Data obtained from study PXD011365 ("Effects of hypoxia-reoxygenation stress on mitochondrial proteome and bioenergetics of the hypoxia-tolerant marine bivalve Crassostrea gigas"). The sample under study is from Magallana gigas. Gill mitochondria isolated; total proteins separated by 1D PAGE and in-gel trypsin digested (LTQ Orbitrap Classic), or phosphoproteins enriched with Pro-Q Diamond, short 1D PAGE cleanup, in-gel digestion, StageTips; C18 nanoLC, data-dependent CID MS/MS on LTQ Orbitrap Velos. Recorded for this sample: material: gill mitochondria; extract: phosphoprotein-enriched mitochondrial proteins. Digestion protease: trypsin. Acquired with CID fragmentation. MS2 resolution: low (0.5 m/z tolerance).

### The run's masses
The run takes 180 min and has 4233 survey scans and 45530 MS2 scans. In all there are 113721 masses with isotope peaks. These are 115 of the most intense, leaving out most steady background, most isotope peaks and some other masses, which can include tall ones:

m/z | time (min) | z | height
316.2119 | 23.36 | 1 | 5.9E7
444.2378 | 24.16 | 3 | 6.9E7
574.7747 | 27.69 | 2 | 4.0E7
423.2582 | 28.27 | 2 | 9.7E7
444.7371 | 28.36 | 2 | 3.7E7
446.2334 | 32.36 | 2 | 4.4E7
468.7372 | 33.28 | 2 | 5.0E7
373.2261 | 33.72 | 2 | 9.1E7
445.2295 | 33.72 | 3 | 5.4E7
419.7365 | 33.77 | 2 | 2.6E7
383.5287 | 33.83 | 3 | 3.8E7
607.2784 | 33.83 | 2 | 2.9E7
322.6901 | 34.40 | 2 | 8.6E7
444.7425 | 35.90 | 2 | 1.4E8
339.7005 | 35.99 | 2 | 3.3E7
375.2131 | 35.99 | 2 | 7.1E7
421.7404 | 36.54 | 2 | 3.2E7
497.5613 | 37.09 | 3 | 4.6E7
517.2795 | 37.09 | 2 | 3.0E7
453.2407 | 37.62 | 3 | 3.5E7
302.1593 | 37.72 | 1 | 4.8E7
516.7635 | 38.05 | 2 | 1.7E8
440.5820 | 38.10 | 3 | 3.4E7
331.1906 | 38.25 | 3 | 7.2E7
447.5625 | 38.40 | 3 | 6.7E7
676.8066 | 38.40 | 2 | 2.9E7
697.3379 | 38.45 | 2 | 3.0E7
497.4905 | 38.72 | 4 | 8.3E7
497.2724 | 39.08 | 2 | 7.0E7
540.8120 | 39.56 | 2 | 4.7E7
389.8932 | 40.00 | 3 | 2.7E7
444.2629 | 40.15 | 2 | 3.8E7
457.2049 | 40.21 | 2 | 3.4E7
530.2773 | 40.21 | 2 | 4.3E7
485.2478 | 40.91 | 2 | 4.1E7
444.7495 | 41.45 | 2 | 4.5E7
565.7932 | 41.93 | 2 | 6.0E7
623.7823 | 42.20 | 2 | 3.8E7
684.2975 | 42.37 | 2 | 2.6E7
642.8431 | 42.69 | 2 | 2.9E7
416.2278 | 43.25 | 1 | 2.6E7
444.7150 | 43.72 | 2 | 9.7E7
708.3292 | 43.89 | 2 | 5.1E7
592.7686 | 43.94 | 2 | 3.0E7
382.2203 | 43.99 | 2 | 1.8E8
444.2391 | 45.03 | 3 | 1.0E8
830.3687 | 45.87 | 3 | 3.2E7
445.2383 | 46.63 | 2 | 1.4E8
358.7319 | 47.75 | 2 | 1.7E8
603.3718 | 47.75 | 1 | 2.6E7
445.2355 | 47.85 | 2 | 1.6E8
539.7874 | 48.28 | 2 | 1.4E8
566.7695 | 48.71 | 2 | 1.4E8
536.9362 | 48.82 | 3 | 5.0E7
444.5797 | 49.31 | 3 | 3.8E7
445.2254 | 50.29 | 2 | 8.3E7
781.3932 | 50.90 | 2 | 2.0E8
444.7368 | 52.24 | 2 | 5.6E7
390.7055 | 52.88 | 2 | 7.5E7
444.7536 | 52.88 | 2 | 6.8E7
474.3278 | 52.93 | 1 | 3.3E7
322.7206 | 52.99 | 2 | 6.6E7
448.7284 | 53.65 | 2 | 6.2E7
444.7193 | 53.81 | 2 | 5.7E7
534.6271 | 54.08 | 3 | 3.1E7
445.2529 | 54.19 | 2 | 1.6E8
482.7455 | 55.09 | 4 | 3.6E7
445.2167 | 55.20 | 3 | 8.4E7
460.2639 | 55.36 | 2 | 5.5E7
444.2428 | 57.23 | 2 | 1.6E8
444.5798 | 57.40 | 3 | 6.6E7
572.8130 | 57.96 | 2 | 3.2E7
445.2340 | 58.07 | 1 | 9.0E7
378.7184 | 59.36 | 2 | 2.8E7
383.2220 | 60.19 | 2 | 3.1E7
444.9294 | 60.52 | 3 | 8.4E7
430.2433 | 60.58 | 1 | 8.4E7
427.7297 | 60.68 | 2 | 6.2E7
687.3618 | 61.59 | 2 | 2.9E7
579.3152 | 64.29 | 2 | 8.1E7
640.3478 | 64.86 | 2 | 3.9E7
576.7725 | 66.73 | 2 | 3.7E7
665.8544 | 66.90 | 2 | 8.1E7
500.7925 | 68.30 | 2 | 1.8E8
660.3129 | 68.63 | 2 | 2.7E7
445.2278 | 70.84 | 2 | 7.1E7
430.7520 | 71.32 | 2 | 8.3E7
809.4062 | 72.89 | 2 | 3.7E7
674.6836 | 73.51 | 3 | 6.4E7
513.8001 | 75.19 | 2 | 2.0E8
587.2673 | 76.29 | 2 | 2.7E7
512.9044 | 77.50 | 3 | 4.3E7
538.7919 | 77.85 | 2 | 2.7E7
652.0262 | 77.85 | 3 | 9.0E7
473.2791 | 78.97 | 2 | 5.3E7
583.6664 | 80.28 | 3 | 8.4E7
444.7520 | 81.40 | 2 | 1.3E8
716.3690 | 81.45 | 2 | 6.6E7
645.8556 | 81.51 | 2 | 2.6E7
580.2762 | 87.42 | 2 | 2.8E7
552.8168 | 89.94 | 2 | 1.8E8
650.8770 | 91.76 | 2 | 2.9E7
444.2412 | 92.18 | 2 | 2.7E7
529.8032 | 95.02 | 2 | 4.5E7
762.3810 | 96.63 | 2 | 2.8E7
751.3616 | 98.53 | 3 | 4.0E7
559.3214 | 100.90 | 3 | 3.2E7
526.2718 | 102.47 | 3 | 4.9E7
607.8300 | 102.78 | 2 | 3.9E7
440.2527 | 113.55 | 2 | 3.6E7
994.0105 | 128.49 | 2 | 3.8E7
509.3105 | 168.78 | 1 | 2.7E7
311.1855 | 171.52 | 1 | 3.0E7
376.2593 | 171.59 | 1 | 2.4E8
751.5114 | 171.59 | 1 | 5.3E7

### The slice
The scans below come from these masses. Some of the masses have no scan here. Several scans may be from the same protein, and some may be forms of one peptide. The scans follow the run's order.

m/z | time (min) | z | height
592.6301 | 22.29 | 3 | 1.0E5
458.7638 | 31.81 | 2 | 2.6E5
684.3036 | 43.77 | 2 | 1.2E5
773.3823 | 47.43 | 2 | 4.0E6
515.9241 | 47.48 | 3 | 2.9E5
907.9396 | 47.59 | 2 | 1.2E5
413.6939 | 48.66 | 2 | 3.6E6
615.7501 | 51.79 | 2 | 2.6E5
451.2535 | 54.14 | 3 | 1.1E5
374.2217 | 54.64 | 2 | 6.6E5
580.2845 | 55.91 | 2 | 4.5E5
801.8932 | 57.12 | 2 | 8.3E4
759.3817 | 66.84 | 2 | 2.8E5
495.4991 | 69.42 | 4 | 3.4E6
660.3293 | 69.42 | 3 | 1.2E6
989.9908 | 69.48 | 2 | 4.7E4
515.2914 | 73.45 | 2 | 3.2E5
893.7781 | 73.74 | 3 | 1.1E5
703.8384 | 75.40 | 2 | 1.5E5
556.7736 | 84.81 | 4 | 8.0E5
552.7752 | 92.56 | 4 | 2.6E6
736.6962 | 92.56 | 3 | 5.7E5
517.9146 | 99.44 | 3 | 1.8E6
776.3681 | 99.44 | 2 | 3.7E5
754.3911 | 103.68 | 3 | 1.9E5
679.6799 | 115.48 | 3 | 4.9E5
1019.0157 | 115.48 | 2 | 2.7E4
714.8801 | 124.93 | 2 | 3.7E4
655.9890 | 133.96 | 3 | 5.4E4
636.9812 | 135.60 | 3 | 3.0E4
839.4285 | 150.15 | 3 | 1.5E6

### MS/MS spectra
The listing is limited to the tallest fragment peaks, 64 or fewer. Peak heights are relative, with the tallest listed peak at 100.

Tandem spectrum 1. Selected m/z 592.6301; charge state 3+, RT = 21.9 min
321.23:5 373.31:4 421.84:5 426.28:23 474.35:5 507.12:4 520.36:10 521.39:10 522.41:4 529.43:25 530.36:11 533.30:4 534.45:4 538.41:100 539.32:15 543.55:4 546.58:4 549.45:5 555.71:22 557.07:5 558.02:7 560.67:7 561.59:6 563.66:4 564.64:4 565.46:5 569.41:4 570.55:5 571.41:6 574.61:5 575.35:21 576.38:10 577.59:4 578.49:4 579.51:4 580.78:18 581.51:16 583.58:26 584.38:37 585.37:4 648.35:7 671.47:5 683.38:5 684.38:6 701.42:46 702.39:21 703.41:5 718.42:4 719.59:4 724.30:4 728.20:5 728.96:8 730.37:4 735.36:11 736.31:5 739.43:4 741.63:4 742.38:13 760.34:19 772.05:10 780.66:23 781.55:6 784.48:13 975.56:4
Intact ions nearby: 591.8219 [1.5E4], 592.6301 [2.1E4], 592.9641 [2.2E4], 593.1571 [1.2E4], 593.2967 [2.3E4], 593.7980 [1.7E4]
Ranked matches:
1. SEGKVTVPDQSQQASSK [90%]
Assigned peaks: 538.41 [y10^2]; 701.42 [b7]; 584.38 [b6-H2O]; 529.43 [y10-H2O^2]; 780.66 [y15^2]; 555.71 [b11-H2O^2]; 702.39 [b7 13C]; 735.36 [y7]; 521.39 [b10^2]; 520.36 [y5]; 772.05 [b15^2]; 648.35 [y6]; 683.38 [b7-H2O]; 736.31 [y7 13C]; 321.23 [y3]

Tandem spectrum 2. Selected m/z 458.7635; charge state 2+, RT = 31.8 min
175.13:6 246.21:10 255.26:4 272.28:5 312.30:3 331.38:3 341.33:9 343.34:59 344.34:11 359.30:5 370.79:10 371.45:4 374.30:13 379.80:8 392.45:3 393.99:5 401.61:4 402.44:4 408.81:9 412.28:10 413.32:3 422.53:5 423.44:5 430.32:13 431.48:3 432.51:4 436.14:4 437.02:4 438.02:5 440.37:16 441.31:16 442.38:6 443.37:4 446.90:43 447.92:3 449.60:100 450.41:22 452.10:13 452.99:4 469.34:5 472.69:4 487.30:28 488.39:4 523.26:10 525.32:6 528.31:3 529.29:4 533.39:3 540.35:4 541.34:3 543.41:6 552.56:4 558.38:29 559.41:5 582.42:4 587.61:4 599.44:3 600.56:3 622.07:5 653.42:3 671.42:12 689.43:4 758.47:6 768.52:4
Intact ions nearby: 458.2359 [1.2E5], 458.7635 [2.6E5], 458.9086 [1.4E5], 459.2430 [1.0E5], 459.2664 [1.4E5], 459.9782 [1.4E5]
Ranked matches:
1. TGSLALQAR [99%]
Assigned peaks: 449.60 [prec-H2O^2]; 558.38 [y5]; 487.30 [y4]; 430.32 [b5]; 374.30 [y3]; 671.42 [y6 or b7]; 246.21 [y2 or b3]; 370.79 [y7-H2O^2]; 412.28 [b5-H2O]; 175.13 [y1]; 758.47 [y7]; 525.32 [b6-H2O]; 543.41 [b6]; 559.41 [y5 13C]; 359.30 [b4]; 488.39 [y4 13C]; 431.48 [b5 13C]; 413.32 [b5-H2O 13C]

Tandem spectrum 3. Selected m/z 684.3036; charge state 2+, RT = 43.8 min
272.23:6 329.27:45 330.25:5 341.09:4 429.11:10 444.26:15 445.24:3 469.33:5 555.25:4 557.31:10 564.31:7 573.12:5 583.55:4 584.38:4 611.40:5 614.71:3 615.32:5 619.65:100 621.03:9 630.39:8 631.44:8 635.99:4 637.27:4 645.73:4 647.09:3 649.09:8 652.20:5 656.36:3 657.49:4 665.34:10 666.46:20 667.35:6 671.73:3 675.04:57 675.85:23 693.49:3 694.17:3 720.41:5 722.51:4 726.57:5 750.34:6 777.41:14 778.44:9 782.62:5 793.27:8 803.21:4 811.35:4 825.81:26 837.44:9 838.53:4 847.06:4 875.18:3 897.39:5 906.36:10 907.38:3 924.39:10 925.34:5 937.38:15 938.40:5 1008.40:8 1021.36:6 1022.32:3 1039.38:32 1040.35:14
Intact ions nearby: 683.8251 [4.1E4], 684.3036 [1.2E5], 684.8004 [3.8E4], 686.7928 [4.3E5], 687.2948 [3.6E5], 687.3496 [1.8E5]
Ranked matches:
1. AGSGSAC[Carbamidomethyl]GYIDPGR [99%]
Assigned peaks: 675.04 [prec-H2O^2]; 329.27 [y3]; 1039.38 [b11]; 444.26 [y4]; 937.38 [y8]; 777.41 [y7]; 1040.35 [b11 13C]; 557.31 [y5]; 924.39 [b10]; 906.36 [b10-H2O]; 778.44 [y7 13C]; 649.09 [y13^2]; 793.27 [b9-H2O]; 1008.40 [y9]; 1021.36 [b11-H2O]; 938.40 [y8 13C]; 573.12 [b7-H2O]; 720.41 [y6]; 925.34 [b10 13C]; 811.35 [b9]; 907.38 [b10-H2O 13C]; 1022.32 [b11-H2O 13C]; 445.24 [y4 13C]

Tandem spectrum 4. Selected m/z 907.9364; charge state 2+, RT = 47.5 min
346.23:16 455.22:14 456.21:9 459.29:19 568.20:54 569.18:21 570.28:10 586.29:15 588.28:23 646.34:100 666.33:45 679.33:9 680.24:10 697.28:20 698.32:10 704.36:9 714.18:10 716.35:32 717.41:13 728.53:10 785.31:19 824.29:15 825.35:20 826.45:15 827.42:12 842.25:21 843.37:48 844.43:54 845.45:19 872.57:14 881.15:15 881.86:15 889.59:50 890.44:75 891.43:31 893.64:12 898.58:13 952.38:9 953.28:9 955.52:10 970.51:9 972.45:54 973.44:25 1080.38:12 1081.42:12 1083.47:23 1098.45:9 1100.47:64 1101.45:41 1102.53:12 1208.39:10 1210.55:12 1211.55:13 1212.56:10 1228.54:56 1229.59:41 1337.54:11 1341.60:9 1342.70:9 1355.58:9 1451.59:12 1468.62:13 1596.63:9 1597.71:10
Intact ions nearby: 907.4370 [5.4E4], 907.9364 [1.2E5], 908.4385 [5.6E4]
Ranked matches:
1. EDNNLQQQQQELQAK isolated at M+1 [99%]
Assigned peaks: 1100.47 [y9]; 1228.54 [y10]; 844.43 [y7]; 972.45 [y8]; 568.20 [b5-H2O]; 843.37 [y14^2]; 1101.45 [y9 13C]; 1229.59 [y10 13C]; 716.35 [y6]; 973.44 [y8 13C]; 1083.47 [y9-NH3]; 588.28 [y5]; 842.25 [b7]; 697.28 [b6-NH3]; 825.35 [b7-NH3]; 845.45 [y7 13C]; 785.31 [y13^2]; 459.29 [y4]; 346.23 [y3]; 586.29 [b5]; 824.29 [b7-H2O]; 1468.62 [b12]; 898.58 [prec-H2O^2]; 717.41 [y6 13C]; 1211.55 [y10-NH3]; 1210.55 [y10-H2O]; 1081.42 [b9-NH3]; 1080.38 [b9-H2O]; 1451.59 [b12-NH3]; 1337.54 [b11-H2O]; 714.18 [b6]; 728.53 [y12^2]; 1597.71 [b13 13C]; 1212.56 [y10-NH3 13C]; 1208.39 [b10-H2O]; 952.38 [b8-H2O]; 1355.58 [b11]; 1596.63 [b13]; 970.51 [b8]; 1098.45 [b9]; 1341.60 [y11]

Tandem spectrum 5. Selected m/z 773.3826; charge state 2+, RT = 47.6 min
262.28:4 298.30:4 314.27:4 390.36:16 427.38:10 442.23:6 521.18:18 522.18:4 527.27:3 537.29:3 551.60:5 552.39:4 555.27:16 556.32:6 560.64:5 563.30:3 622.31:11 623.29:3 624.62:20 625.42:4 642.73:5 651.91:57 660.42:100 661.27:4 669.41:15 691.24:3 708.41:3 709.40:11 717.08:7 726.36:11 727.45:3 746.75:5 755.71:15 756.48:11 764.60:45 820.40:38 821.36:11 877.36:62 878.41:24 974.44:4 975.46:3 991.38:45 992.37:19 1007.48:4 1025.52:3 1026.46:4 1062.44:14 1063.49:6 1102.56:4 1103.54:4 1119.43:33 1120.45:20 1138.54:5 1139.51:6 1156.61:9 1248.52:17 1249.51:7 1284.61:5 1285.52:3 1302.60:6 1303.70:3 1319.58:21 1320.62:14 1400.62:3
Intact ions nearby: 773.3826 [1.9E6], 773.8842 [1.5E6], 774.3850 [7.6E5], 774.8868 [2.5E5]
Ranked matches:
1. IIAEGANGPTTMGADK [99%]
Assigned peaks: 660.42 [y14^2]; 877.36 [y9]; 991.38 [y10]; 764.60 [prec-H2O^2]; 820.40 [y8]; 1119.43 [y12]; 878.41 [y9 13C]; 1319.58 [y14]; 1120.45 [y12 13C]; 624.62 [y13^2]; 992.37 [y10 13C]; 521.18 [y5]; 1248.52 [y13]; 390.36 [y4]; 555.27 [b6]; 669.41 [b7]; 1062.44 [y11]; 1320.62 [y14 13C]; 709.40 [b8-NH3]; 622.31 [y6]; 821.36 [y8 13C]; 726.36 [b8]; 427.38 [b4]; 1156.61 [b12]; 1249.51 [y13 13C]; 1139.51 [b12-NH3]; 556.32 [b6 13C]; 1302.60 [y14-NH3]; 1063.49 [y11 13C]; 1138.54 [b12-H2O]; 1284.61 [b14]; 522.18 [y5 13C]; 974.44 [y10-NH3]; 298.30 [b3]; 1007.48 [b11-H2O]; 527.27 [a6]; 727.45 [b8 13C]; 537.29 [b6-H2O]; 1303.70 [y14-NH3 13C]; 1025.52 [b11]; 975.46 [y10-NH3 13C]; 708.41 [b8-H2O]; 1285.52 [b14 13C]; 623.29 [y6 13C]

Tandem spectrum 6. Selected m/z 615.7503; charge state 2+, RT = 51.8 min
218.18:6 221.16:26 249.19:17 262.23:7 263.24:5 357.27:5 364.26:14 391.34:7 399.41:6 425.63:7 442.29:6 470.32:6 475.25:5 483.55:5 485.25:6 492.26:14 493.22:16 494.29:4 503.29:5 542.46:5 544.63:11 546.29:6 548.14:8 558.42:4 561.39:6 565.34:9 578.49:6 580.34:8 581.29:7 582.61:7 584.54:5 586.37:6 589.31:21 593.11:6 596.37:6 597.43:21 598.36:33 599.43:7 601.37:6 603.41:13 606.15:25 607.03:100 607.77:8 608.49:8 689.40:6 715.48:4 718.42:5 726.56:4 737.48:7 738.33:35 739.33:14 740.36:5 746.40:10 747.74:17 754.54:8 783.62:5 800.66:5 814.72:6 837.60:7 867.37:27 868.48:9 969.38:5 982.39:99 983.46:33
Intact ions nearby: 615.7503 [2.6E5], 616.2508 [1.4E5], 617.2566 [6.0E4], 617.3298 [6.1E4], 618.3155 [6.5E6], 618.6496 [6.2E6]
Ranked matches:
1. TFDEMDTESR [99%]
Assigned peaks: 607.03 [prec-H2O^2]; 982.39 [y8]; 738.33 [y6]; 983.46 [y8 13C]; 867.37 [y7]; 221.16 [a2]; 606.15 [b5-H2O]; 589.31 [y5-H2O]; 249.19 [b2]; 493.22 [b4]; 364.26 [b3]; 739.33 [b6]; 492.26 [y4]; 565.34 [y9^2]; 868.48 [y7 13C]; 262.23 [y2]; 391.34 [y3]; 740.36 [b6 13C]; 969.38 [b8]; 494.29 [b4 13C]

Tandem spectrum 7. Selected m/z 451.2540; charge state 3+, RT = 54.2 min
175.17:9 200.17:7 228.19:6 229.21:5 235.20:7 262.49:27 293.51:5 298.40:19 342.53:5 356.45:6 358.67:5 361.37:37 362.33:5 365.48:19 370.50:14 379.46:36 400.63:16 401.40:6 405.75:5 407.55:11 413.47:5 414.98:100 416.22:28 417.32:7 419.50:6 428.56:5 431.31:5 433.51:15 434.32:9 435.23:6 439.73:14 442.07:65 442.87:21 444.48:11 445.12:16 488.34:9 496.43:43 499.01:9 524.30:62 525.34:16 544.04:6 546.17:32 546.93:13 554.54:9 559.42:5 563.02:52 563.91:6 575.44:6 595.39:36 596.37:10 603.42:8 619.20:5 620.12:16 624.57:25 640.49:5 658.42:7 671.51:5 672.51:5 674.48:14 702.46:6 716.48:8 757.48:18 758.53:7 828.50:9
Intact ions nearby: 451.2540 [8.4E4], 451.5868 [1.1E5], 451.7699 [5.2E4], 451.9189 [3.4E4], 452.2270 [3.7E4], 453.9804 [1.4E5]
Ranked matches:
1. LFRPGSVAYVSR [99%]
Assigned peaks: 414.98 [b8^2]; 524.30 [y4]; 496.43 [b9^2]; 361.37 [y3]; 595.39 [y5]; 379.46 [b7^2]; 546.17 [b10^2 or y10^2]; 298.40 [y5^2]; 757.48 [b7]; 620.12 [y11^2]; 525.34 [y4 13C]; 370.50 [b7-H2O^2]; 596.37 [y5 13C]; 828.50 [b8]; 175.17 [y1]; 658.42 [b6]; 758.53 [b7 13C]; 362.33 [y3 13C]

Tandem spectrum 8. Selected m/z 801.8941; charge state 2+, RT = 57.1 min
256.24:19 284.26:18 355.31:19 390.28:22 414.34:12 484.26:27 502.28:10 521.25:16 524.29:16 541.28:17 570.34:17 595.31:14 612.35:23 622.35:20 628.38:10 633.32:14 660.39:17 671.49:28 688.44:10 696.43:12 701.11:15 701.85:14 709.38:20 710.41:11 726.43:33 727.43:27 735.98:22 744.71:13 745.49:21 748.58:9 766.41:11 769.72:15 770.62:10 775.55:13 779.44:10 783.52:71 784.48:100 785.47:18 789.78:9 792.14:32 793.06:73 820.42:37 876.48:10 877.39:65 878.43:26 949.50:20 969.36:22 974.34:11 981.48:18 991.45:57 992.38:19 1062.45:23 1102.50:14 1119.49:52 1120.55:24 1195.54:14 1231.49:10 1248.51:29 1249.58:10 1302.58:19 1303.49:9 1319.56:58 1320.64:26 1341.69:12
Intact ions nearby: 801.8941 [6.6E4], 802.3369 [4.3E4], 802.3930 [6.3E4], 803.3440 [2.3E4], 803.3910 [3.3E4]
Ranked matches:
1. [Carbamidomethyl]-IIAEGANGPTTMGADK [35%]
Assigned peaks: 793.06 [prec-H2O^2]; 783.52 [b8]; 877.39 [y9]; 1319.56 [y14]; 991.45 [y10]; 1119.49 [y12]; 820.42 [y8]; 726.43 [b7]; 1248.51 [y13]; 484.26 [b4]; 878.43 [y9 13C]; 1320.64 [y14 13C]; 1120.55 [y12 13C]; 612.35 [b6]; 1062.45 [y11]; 390.28 [y4]; 622.35 [y6]; 709.38 [b7-NH3]; 992.38 [y10 13C]; 355.31 [b3]; 256.24 [a2]; 1302.58 [y14-NH3]; 981.48 [b10]; 284.26 [b2]; 660.39 [y14^2]; 541.28 [b5]; 521.25 [y5]; 1195.54 [b12-H2O]; 1102.50 [y12-NH3]; 1341.69 [b14]; 766.41 [b8-NH3]; 710.41 [b7-NH3 13C]; 1231.49 [y13-NH3]; 1249.58 [y13 13C]; 1303.49 [y14-NH3 13C]

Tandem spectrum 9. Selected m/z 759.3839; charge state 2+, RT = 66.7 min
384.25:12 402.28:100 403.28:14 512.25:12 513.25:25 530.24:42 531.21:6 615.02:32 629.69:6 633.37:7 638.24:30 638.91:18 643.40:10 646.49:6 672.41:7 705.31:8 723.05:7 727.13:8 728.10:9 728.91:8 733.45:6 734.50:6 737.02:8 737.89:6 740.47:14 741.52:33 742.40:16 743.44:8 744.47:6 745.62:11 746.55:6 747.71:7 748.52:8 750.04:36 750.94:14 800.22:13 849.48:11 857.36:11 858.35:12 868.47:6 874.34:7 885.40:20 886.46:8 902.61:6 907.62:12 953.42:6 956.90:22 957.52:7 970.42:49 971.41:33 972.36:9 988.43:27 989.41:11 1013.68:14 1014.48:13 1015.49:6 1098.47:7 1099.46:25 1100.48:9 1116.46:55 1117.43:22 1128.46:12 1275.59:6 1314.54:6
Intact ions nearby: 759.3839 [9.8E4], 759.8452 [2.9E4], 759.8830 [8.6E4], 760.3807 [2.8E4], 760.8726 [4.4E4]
Ranked matches:
1. EIFNEQNIQPTGK [99%]
Assigned peaks: 402.28 [y4]; 1116.46 [b9]; 970.42 [b8-H2O]; 530.24 [y5]; 750.04 [prec-H2O^2]; 971.41 [b8-H2O 13C]; 638.24 [y11^2]; 988.43 [b8]; 513.25 [y5-NH3]; 1099.46 [b9-NH3]; 1117.43 [b9 13C]; 885.40 [y8]; 403.28 [y4 13C]; 1014.48 [y9]; 1128.46 [y10]; 384.25 [y4-H2O]; 512.25 [y5-H2O]; 858.35 [b7-NH3]; 857.36 [b7-H2O]; 989.41 [b8 13C]; 643.40 [y6]; 1100.48 [b9-NH3 13C]; 886.46 [y8 13C]; 633.37 [b5]; 1098.47 [b9-H2O]; 1314.54 [b11]; 531.21 [y5 13C]; 1275.59 [y11]; 868.47 [y8-NH3]; 1015.49 [y9 13C]

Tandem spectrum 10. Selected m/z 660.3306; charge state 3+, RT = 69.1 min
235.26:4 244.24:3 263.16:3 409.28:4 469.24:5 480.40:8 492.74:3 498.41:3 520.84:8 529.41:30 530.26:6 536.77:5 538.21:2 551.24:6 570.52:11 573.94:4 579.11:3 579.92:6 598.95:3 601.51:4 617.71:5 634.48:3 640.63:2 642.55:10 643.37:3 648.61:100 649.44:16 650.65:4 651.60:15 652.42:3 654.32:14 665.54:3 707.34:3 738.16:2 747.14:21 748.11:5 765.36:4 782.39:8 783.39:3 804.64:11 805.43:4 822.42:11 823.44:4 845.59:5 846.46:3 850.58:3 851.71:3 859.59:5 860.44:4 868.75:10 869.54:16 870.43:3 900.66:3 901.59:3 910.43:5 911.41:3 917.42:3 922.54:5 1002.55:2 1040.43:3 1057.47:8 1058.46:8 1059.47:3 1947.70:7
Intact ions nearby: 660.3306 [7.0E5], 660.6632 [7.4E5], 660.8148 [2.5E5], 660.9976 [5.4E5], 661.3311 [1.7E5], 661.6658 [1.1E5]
Ranked matches:
1. ELEDYKLEHGTISGYPK [98%]
Assigned peaks: 747.14 [y13^2]; 654.32 [prec-H2O^3]; 570.52 [b9-H2O^2]; 804.64 [y14^2]; 822.42 [y8]; 868.75 [b15^2 or y15^2]; 480.40 [y9^2]; 551.24 [y5]; 469.24 [b4-H2O]; 765.36 [y7]; 601.51 [y11^2]; 823.44 [y8 13C]; 665.54 [y12^2]; 244.24 [y2]; 498.41 [y13^3]; 598.95 [b10-H2O^2]; 1002.55 [b8-H2O]

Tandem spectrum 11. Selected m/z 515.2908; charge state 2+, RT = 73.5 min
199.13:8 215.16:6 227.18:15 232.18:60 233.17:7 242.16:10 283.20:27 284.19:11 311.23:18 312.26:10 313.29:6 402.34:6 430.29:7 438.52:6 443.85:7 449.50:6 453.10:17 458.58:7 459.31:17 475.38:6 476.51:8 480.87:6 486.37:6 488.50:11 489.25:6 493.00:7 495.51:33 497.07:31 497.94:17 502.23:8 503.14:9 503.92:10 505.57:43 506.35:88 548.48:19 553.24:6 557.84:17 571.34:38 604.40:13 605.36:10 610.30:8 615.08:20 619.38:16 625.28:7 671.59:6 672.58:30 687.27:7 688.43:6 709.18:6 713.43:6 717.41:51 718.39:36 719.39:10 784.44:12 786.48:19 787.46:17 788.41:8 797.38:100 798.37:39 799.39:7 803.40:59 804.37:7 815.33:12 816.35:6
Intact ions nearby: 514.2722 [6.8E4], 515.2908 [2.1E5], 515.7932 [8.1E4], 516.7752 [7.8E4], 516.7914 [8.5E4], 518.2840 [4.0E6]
Ranked matches:
1. ILMTPELGR [75%]
Assigned peaks: 506.35 [prec-H2O^2]; 232.18 [y2]; 803.40 [y7]; 571.34 [y5]; 459.31 [b4]; 227.18 [b2]; 199.13 [a2]; 804.37 [y7 13C]; 215.16 [y2-NH3]; 402.34 [y7^2]; 553.24 [y5-H2O]

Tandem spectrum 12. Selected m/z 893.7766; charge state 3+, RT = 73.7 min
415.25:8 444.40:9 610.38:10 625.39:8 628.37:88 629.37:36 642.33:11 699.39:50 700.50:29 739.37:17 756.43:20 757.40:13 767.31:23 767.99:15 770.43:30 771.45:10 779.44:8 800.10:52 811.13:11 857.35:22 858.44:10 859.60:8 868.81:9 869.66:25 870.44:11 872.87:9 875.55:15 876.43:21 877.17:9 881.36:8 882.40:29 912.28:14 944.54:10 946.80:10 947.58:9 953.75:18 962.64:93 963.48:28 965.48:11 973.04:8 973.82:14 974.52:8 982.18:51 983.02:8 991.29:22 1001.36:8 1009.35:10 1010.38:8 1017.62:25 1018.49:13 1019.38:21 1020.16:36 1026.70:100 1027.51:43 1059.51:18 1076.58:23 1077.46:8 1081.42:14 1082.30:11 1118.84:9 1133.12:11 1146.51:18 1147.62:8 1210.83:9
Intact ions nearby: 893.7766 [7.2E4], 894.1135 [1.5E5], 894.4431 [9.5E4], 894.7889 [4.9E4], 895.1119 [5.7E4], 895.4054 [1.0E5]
Ranked matches:
1. VSEVLNNPNNPQNLSDSSAAPSPSLK [99%]
Assigned peaks: 1026.70 [b20^2]; 962.64 [y19^2]; 628.37 [y6]; 800.10 [y16^2]; 982.18 [b19-H2O^2]; 699.39 [y7]; 629.37 [y6 13C]; 770.43 [y8]; 700.50 [y7 13C]; 1017.62 [b20-H2O^2]; 767.31 [b14^2]; 1076.58 [y21^2]; 857.35 [y9 or y17^2]; 756.43 [b7]; 1146.51 [y12]; 1059.51 [y11]; 739.37 [b7-NH3]; 1081.42 [b10]; 757.40 [b7 13C]; 642.33 [b6]; 811.13 [b15^2]; 1133.12 [y22^2]; 1082.30 [b10 13C]; 771.45 [y8 13C]; 944.54 [y10]; 610.38 [y6-H2O]; 444.40 [y4]; 1210.83 [b24^2]; 1147.62 [y12 13C]; 625.39 [b6-NH3]; 415.25 [b4]

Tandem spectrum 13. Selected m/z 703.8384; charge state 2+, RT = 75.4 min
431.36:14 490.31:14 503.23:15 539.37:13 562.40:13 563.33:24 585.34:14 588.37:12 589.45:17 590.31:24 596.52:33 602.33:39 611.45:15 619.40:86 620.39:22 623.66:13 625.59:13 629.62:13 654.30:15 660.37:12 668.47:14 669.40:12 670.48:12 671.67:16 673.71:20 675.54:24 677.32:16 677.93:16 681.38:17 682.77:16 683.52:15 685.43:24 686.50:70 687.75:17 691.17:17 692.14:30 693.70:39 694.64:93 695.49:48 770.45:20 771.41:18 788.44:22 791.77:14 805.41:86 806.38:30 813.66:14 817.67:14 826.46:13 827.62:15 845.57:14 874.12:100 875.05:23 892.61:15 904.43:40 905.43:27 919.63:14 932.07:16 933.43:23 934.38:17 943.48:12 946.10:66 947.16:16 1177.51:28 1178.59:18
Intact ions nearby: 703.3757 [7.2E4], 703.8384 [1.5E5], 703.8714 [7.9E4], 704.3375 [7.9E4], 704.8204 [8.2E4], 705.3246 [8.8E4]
Ranked matches:
1. TQC[Carbamidomethyl]IVWGMQQR [99%]
Assigned peaks: 694.64 [prec-H2O^2]; 619.40 [y5]; 805.41 [y6]; 904.43 [y7]; 602.33 [b5]; 806.38 [y6 13C]; 1177.51 [y9]; 905.43 [y7 13C]; 788.44 [b6]; 620.39 [y5 13C]; 770.45 [b6-H2O]; 1178.59 [y9 13C]; 589.45 [y9^2]; 503.23 [b4]; 845.57 [b7]; 431.36 [y3]; 585.34 [b5-NH3]; 562.40 [y4]

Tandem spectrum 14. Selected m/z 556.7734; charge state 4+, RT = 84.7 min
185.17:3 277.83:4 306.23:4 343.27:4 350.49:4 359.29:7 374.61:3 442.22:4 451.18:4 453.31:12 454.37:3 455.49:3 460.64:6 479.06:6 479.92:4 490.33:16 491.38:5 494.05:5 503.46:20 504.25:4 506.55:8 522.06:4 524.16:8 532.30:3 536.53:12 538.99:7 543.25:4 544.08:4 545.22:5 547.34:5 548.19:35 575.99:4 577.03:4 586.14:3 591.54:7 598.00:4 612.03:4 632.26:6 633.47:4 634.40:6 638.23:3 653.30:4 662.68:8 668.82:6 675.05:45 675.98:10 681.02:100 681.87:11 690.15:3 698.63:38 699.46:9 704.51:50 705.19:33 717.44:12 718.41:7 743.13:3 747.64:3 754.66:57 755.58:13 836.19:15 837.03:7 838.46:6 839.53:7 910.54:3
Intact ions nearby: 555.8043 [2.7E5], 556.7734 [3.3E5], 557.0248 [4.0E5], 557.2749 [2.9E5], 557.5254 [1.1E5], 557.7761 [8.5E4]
Ranked matches:
1. IAGASEKDIVHSGLEYTM[Oxidation]MR [75%]
2. IAGASEKDIVHSGLEYTMM[Oxidation]R [20%]
Positional isomers that this scan does not fully resolve.
Assigned peaks (top candidate): 681.02 [y18^3 or b14-H2O^2]; 754.66 [b15^2]; 704.51 [y19^3]; 503.46 [b15^3]; 836.19 [b16^2]; 453.31 [y3]; 717.44 [y5]; 718.41 [y5 13C]; 306.23 [y2]; 185.17 [b2]; 454.37 [y3 13C]

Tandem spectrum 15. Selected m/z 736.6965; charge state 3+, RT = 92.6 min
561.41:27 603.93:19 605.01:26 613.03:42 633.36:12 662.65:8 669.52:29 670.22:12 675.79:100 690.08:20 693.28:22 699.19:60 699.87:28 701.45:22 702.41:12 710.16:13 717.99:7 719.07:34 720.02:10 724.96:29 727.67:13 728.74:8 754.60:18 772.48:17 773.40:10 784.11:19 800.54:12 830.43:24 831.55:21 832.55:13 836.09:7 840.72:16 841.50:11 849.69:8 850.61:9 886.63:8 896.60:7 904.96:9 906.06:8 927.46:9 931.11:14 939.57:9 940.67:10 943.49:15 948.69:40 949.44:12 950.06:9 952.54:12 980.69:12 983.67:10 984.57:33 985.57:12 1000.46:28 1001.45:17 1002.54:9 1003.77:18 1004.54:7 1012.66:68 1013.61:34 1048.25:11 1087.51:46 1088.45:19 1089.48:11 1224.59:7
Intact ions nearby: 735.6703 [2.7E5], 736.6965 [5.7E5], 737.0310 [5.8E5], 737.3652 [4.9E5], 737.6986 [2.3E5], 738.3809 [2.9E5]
Ranked matches:
1. IAGASEKDIVHSGLEYTMMR [99%]
Assigned peaks: 675.79 [y18^3]; 1012.66 [y18^2]; 699.19 [y19^3]; 1087.51 [y9]; 613.03 [y10^2]; 948.69 [y16^2]; 719.07 [y12^2]; 984.57 [b10]; 1000.46 [y8]; 561.41 [b11^2]; 605.01 [b12^2]; 830.43 [y6]; 701.45 [y5]; 690.08 [b14^2]; 1088.45 [y9 13C]; 603.93 [y10-H2O^2 or y15^3]; 754.60 [b15^2]; 772.48 [b8]; 1001.45 [y8 13C]; 840.72 [y14^2]; 943.49 [y7]; 633.36 [b13^2]; 985.57 [b10 13C]; 702.41 [y5 13C]; 1048.25 [y19^2]; 773.40 [b8 13C]; 904.96 [y15^2]; 662.65 [y11^2]; 886.63 [b17^2]; 1224.59 [y10]; 836.09 [b16^2]

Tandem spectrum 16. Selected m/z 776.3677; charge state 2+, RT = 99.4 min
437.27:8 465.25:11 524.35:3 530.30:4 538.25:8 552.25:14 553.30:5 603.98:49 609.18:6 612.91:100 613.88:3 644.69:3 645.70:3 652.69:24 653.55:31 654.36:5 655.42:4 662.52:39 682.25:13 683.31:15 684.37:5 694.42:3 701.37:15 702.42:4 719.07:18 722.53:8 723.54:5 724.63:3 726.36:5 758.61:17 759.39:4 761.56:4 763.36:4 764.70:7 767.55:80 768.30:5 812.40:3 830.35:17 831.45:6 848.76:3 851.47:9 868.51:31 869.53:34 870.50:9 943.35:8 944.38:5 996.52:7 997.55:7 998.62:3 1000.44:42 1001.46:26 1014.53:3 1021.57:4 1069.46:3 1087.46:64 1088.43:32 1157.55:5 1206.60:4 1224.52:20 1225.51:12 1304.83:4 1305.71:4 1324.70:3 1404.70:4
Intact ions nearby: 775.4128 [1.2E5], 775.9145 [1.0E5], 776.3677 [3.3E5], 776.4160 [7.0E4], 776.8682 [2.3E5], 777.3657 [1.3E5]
Against scan 15, this peptide measures about 656.35 Da lighter. Shared peaks include that scan's y6, y7, y8, y9, y10, y10^2, y11^2 and y12^2.
Ranked matches:
1. DIVHSGLEYTMMR [99%]
Assigned peaks: 612.91 [y10^2]; 767.55 [prec-H2O^2]; 1087.46 [y9]; 603.98 [y10-H2O^2]; 1000.44 [y8]; 662.52 [y11^2]; 1088.43 [y9 13C]; 653.55 [y11-H2O^2]; 1001.46 [y8 13C]; 1224.52 [y10]; 719.07 [y12^2]; 830.35 [y6]; 701.37 [y5]; 683.31 [y5-H2O]; 552.25 [b5]; 1225.51 [y10 13C]; 465.25 [b4]; 851.47 [b8]; 437.27 [y3 or a4]; 538.25 [y4]; 722.53 [b7]; 943.35 [y7]; 996.52 [b9-H2O]; 609.18 [b6]; 831.45 [y6 13C]; 553.30 [b5 13C]; 944.38 [y7 13C]; 702.42 [y5 13C]; 1206.60 [y10-H2O]; 1305.71 [y11-H2O]; 694.42 [a7]; 524.35 [a5]; 1069.46 [y9-H2O]; 1014.53 [b9]; 812.40 [y6-H2O]

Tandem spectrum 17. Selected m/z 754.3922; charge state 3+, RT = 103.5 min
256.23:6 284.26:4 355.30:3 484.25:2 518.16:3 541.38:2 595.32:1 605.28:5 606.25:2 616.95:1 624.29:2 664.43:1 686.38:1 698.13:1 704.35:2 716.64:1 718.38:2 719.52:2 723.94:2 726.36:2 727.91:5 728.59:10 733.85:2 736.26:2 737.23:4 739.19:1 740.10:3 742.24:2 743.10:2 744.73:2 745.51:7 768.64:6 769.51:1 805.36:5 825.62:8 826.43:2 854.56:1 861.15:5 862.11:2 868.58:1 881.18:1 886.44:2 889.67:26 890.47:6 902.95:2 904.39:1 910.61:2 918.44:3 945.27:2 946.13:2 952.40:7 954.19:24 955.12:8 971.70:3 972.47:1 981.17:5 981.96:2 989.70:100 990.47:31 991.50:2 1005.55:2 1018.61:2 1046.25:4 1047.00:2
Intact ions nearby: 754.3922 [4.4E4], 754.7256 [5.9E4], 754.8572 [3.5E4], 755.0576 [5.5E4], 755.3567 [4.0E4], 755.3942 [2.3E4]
Ranked matches:
1. [Carbamidomethyl]-IIAEGANGPTTMGADKIFLER [80%]
Assigned peaks: 989.70 [y19^2]; 889.67 [y17^2]; 954.19 [y18^2]; 728.59 [b15^2]; 825.62 [y15^2]; 256.23 [a2]; 768.64 [y14^2]; 861.15 [y16^2]; 805.36 [y6]; 1046.25 [y20^2]; 284.26 [b2]; 355.30 [b3]; 740.10 [y13^2]; 484.25 [b4]

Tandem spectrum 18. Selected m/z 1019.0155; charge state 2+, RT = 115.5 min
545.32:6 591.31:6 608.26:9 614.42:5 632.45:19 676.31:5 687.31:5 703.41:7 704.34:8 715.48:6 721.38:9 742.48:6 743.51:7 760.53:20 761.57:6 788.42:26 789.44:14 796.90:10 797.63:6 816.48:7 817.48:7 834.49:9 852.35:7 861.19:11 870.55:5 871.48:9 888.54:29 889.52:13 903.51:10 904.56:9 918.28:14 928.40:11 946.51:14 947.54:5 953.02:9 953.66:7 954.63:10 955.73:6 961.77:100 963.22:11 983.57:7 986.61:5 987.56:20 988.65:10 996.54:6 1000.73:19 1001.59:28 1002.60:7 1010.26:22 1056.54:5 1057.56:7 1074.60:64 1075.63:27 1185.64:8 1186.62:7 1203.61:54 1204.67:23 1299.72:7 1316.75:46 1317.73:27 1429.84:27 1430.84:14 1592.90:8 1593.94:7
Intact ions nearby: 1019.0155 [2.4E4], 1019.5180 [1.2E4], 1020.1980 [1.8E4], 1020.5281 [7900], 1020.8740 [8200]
Ranked matches:
1. DSNQYLLESVQQSLERK [99%]
Assigned peaks: 961.77 [y16^2]; 1074.60 [y9]; 1203.61 [y10]; 1316.75 [y11]; 888.54 [y7]; 1429.84 [y12]; 1317.73 [y11 13C]; 1075.63 [y9 13C]; 1204.67 [y10 13C]; 1010.26 [prec-H2O^2]; 760.53 [y6]; 987.56 [y8]; 632.45 [y5]; 1430.84 [y12 13C]; 918.28 [y15^2]; 889.52 [y7 13C]; 861.19 [y14^2]; 988.65 [y8 13C]; 796.90 [y13^2]; 608.26 [b5]; 871.48 [y7-NH3]; 721.38 [b6]; 834.49 [b7]; 1592.90 [y13]; 1185.64 [y10-H2O]; 704.34 [b6-NH3]; 743.51 [y6-NH3]; 817.48 [b7-NH3]; 1057.56 [y9-NH3]; 1299.72 [y11-NH3]; 1593.94 [y13 13C]; 816.48 [b7-H2O]; 703.41 [b6-H2O]; 761.57 [y6 13C]; 715.48 [y12^2]; 545.32 [y4]; 591.31 [b5-NH3]; 742.48 [y6-H2O]; 614.42 [y5-H2O]; 1056.54 [y9-H2O]; 870.55 [y7-H2O]

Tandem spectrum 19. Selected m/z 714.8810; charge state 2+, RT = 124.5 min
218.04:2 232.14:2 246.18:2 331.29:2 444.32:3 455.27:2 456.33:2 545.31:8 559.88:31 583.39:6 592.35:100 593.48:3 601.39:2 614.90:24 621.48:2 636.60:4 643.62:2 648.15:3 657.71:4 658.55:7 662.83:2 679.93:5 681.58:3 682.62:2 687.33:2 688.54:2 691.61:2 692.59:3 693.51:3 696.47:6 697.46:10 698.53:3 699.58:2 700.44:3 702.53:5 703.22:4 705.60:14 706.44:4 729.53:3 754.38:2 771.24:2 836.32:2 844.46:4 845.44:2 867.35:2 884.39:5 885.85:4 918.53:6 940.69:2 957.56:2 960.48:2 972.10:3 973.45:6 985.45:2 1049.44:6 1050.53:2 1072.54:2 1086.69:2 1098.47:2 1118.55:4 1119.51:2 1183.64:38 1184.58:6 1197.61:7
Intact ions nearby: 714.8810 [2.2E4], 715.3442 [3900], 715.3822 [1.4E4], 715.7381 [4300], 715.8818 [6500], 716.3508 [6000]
Ranked matches:
1. NMPIEDAITLVGR [99%]
Assigned peaks: 592.35 [y11^2]; 1183.64 [y11]; 705.60 [prec-H2O^2]; 545.31 [y5]; 1197.61 [b11]; 658.55 [y6]; 1184.58 [y11 13C]; 973.45 [y9]; 884.39 [b8]; 844.46 [y8]; 444.32 [y4]; 729.53 [y7]; 845.44 [y8 13C]; 331.29 [y3]; 985.45 [b9]; 246.18 [b2]; 867.35 [b8-NH3]; 232.14 [y2]; 218.04 [a2]

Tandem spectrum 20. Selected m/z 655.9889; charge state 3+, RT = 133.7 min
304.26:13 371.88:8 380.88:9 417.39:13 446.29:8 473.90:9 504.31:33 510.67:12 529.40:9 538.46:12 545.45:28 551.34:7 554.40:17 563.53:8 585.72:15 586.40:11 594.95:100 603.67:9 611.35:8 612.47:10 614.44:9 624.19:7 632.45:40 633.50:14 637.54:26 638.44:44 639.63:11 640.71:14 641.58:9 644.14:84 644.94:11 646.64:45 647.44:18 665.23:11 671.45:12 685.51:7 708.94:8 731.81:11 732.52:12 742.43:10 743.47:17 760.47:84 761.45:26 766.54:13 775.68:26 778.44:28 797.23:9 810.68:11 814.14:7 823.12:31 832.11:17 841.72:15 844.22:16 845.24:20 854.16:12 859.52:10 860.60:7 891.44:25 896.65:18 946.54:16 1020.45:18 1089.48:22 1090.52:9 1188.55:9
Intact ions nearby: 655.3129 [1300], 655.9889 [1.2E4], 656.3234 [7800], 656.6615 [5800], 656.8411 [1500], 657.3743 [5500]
Ranked matches:
1. [Carbamidomethyl]-DSNQYLLESVQQSLER [45%]
Assigned peaks: 594.95 [y10^2]; 760.47 [y6]; 632.45 [y5]; 504.31 [y4]; 823.12 [b14-H2O^2]; 778.44 [b6]; 545.45 [b9-H2O^2]; 761.45 [y6 13C]; 775.68 [b13^2]; 891.44 [b7]; 1089.48 [b9-H2O]; 896.65 [b15^2]; 1020.45 [b8]; 554.40 [b9^2]; 832.11 [b14^2]; 946.54 [y8]; 633.50 [y5 13C]; 417.39 [y3]; 766.54 [b13-H2O^2]; 304.26 [y2]; 854.16 [y14^2]; 538.46 [y9^2]; 665.23 [b5]; 731.81 [b12^2]; 859.52 [y7]; 742.43 [y6-H2O]; 797.23 [y13^2]; 1188.55 [y10 or b10-H2O]; 473.90 [y8^2]; 1090.52 [b9-H2O 13C]; 860.60 [y7 13C]

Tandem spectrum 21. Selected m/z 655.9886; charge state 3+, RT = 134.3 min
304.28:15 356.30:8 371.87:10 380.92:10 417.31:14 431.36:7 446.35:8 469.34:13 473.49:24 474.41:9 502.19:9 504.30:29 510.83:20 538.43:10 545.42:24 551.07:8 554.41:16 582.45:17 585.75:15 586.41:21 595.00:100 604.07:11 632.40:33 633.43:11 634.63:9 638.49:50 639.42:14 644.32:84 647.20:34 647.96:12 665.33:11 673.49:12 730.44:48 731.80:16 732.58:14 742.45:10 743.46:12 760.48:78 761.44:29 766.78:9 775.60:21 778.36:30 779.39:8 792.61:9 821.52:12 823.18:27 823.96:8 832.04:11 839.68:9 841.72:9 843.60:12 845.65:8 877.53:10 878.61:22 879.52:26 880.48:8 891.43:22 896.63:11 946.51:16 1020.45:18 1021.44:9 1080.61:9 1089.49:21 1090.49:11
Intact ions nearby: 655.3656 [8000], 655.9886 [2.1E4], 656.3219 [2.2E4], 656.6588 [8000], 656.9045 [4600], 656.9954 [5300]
Ranked matches:
1. [Carbamidomethyl]-DSNQYLLESVQQSLER [55%]
Assigned peaks: 595.00 [y10^2]; 760.48 [y6]; 647.20 [b5-H2O]; 632.40 [y5]; 778.36 [b6]; 761.44 [y6 13C]; 504.30 [y4]; 545.42 [b9-H2O^2]; 891.43 [b7]; 1089.49 [b9-H2O]; 775.60 [b13^2]; 510.83 [b8^2]; 1020.45 [b8]; 731.80 [b12^2]; 554.41 [b9^2]; 946.51 [y8]; 304.28 [y2]; 417.31 [y3]; 633.43 [y5 13C]; 896.63 [b15^2]; 1090.49 [b9-H2O 13C]; 832.04 [b14^2]; 665.33 [b5]; 604.07 [b10^2]; 742.45 [y6-H2O]; 538.43 [y9^2]; 1021.44 [b8 13C]; 502.19 [b4]; 779.39 [b6 13C]

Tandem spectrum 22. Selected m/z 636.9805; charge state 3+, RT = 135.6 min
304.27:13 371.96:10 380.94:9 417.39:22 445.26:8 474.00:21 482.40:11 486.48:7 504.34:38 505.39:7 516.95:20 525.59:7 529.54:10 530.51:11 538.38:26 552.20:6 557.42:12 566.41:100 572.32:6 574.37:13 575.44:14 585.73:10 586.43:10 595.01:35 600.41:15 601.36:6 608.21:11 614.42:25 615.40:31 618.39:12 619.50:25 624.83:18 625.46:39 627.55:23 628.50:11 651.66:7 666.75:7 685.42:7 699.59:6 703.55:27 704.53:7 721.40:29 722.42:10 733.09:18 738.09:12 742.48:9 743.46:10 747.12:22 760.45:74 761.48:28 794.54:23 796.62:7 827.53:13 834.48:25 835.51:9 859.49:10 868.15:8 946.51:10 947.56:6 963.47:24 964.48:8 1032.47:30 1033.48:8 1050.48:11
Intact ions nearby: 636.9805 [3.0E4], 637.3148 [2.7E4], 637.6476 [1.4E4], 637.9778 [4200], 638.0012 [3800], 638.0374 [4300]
Against scan 18, the neutral mass is about 128.10 Da lighter. Shared peaks include that scan's b5, b6 and b7. Shifted by that mass: that scan's y4 to 417.39 (y3 here), y5 to 504.34 (y4 here), y7 to 760.45 (y6 here), y8 to 859.49 (y7 here), y9 to 946.51 (y8 here).
Ranked matches:
1. DSNQYLLESVQQSLER [99%]
Assigned peaks: 566.41 [b10-H2O^2]; 760.45 [y6]; 504.34 [y4]; 595.01 [y10^2]; 615.40 [y5-NH3]; 721.40 [b6]; 761.48 [y6 13C]; 703.55 [b12^2]; 538.38 [y9^2]; 614.42 [y5-H2O]; 834.48 [b7]; 963.47 [b8]; 794.54 [b14-H2O^2]; 417.39 [y3]; 747.12 [b13^2]; 474.00 [y8^2]; 516.95 [b9-H2O^2]; 733.09 [y12^2]; 575.44 [b10^2]; 304.27 [y2]; 738.09 [b13-H2O^2]; 608.21 [b5]; 482.40 [b8^2]; 1050.48 [b9]; 859.49 [y7]; 946.51 [y8]; 743.46 [y6-NH3]; 722.42 [b6 13C]; 380.94 [y6^2]; 835.51 [b7 13C]; 742.48 [y6-H2O]; 868.15 [b15^2]; 964.48 [b8 13C]; 445.26 [b4]; 505.39 [y4 13C]; 651.66 [y11^2]; 947.56 [y8 13C]

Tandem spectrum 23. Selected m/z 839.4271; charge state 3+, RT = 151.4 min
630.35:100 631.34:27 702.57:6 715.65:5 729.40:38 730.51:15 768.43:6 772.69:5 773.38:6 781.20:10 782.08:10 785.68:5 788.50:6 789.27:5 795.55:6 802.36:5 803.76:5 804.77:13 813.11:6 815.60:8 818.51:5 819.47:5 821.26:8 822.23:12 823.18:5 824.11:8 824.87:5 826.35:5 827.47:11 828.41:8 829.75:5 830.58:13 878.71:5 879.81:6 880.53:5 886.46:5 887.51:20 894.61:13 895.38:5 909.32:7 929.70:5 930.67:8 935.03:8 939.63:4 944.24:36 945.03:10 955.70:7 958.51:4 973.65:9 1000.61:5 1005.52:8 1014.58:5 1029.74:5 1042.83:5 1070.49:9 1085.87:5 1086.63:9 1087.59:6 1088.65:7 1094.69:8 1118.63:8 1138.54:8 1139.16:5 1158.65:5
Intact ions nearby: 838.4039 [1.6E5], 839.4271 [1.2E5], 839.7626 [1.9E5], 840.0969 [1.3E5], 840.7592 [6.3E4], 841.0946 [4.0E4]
Ranked matches:
1. AKPYDGDLLLAEC[Carbamidomethyl]DILVPAASER [90%]
Assigned peaks: 630.35 [y6]; 729.40 [y7]; 944.24 [b17^2]; 631.34 [y6 13C]; 730.51 [y7 13C]; 894.61 [b16^2]; 1086.63 [b10]; 1070.49 [y10]; 973.65 [b9]; 1087.59 [b10 13C]

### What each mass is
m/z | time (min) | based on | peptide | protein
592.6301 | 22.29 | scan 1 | SEGKVTVPDQSQQASSK | ATP-citrate synthase (A0A8W8J5S9)
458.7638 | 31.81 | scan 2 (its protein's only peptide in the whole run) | TGSLALQAR | non-specific serine/threonine protein kinase (A0A8W8HXJ1) (rests on one peptide)
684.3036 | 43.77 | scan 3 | AGSGSAC[Carbamidomethyl]GYIDPGR | Macrophage mannose receptor 1 (A0A8W8K803)
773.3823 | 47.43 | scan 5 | IIAEGANGPTTMGADK | glutamate dehydrogenase [NAD(P)(+)] (K1QRQ2)
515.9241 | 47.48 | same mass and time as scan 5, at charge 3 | IIAEGANGPTTMGADK | glutamate dehydrogenase [NAD(P)(+)] (K1QRQ2)
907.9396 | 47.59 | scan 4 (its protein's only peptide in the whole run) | EDNNLQQQQQELQAK isolated at M+1 | RRM domain-containing protein (A0A8W8KDU7) (rests on one peptide)
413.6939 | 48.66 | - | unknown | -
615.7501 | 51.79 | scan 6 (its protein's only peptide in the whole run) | TFDEMDTESR | Uncharacterized protein (A0A8W8JSF3) (rests on one peptide)
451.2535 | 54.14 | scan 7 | LFRPGSVAYVSR | ATP-citrate synthase (A0A8W8J5S9)
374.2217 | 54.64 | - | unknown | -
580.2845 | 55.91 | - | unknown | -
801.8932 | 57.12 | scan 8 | [Carbamidomethyl]-IIAEGANGPTTMGADK (only a guess) | glutamate dehydrogenase [NAD(P)(+)] (K1QRQ2), if the peptide is right
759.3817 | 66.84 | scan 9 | EIFNEQNIQPTGK | Dedicator of cytokinesis protein 1 (A0A8W8J173)
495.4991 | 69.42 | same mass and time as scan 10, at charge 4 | ELEDYKLEHGTISGYPK | glutamate dehydrogenase [NAD(P)(+)] (K1QRQ2)
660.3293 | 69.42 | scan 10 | ELEDYKLEHGTISGYPK | glutamate dehydrogenase [NAD(P)(+)] (K1QRQ2)
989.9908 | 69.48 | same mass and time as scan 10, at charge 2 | ELEDYKLEHGTISGYPK | glutamate dehydrogenase [NAD(P)(+)] (K1QRQ2)
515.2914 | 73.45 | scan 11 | ILMTPELGR (uncertain) | Dehydrogenase/reductase SDR family member 1 (A0A8W8JSN0), if the peptide is right
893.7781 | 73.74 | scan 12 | VSEVLNNPNNPQNLSDSSAAPSPSLK | Dedicator of cytokinesis protein 1 (A0A8W8J173)
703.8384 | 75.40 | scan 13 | TQC[Carbamidomethyl]IVWGMQQR | ATP-citrate synthase (A0A8W8J5S9)
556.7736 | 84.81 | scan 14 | IAGASEKDIVHSGLEYTM[Oxidation]MR (site uncertain) | glutamate dehydrogenase [NAD(P)(+)] (K1QRQ2)
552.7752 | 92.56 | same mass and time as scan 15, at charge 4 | IAGASEKDIVHSGLEYTMMR | glutamate dehydrogenase [NAD(P)(+)] (K1QRQ2)
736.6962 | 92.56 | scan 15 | IAGASEKDIVHSGLEYTMMR | glutamate dehydrogenase [NAD(P)(+)] (K1QRQ2)
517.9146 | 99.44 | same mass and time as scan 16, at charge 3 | DIVHSGLEYTMMR | glutamate dehydrogenase [NAD(P)(+)] (K1QRQ2)
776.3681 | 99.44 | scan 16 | DIVHSGLEYTMMR | glutamate dehydrogenase [NAD(P)(+)] (K1QRQ2)
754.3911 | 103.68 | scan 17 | [Carbamidomethyl]-IIAEGANGPTTMGADKIFLER (uncertain) | glutamate dehydrogenase [NAD(P)(+)] (K1QRQ2), if the peptide is right
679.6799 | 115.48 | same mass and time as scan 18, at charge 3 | DSNQYLLESVQQSLERK | glutamate dehydrogenase [NAD(P)(+)] (K1QRQ2)
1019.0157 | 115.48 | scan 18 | DSNQYLLESVQQSLERK | glutamate dehydrogenase [NAD(P)(+)] (K1QRQ2)
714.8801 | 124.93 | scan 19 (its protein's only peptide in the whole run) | NMPIEDAITLVGR | RRM domain-containing protein (A0A8W8KDU7) (rests on one peptide)
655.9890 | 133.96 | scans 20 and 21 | [Carbamidomethyl]-DSNQYLLESVQQSLER (uncertain) | glutamate dehydrogenase [NAD(P)(+)] (K1QRQ2), if the peptide is right
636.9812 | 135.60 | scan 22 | DSNQYLLESVQQSLER | glutamate dehydrogenase [NAD(P)(+)] (K1QRQ2)
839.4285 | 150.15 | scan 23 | AKPYDGDLLLAEC[Carbamidomethyl]DILVPAASER | glutamate dehydrogenase [NAD(P)(+)] (K1QRQ2)

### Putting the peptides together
- Scans 1, 7 and 13: 3 peptides of ATP-citrate synthase (A0A8W8J5S9, Magallana gigas). These scans cover residues 474-490, 502-512 and 656-667 of its 1114 residues.
- Scans 4 and 19: 2 peptides of RRM domain-containing protein (A0A8W8KDU7, Magallana gigas). These scans cover residues 426-438 and 537-551 of its 694 residues.
- Scans 5, 10, 14, 15, 16, 18, 22 and 23: 7 peptides of glutamate dehydrogenase [NAD(P)(+)] (CGI_10017227, K1QRQ2, Magallana gigas). These scans cover residues 330-369, 383-398, 444-460 and 481-500 of its 542 residues. Scans 8, 17, 20 and 21 may belong here too.
- Scans 9 and 12: 2 peptides of Dedicator of cytokinesis protein 1 (A0A8W8J173, Magallana gigas). These scans cover residues 584-596 and 1651-1676 of its 1864 residues.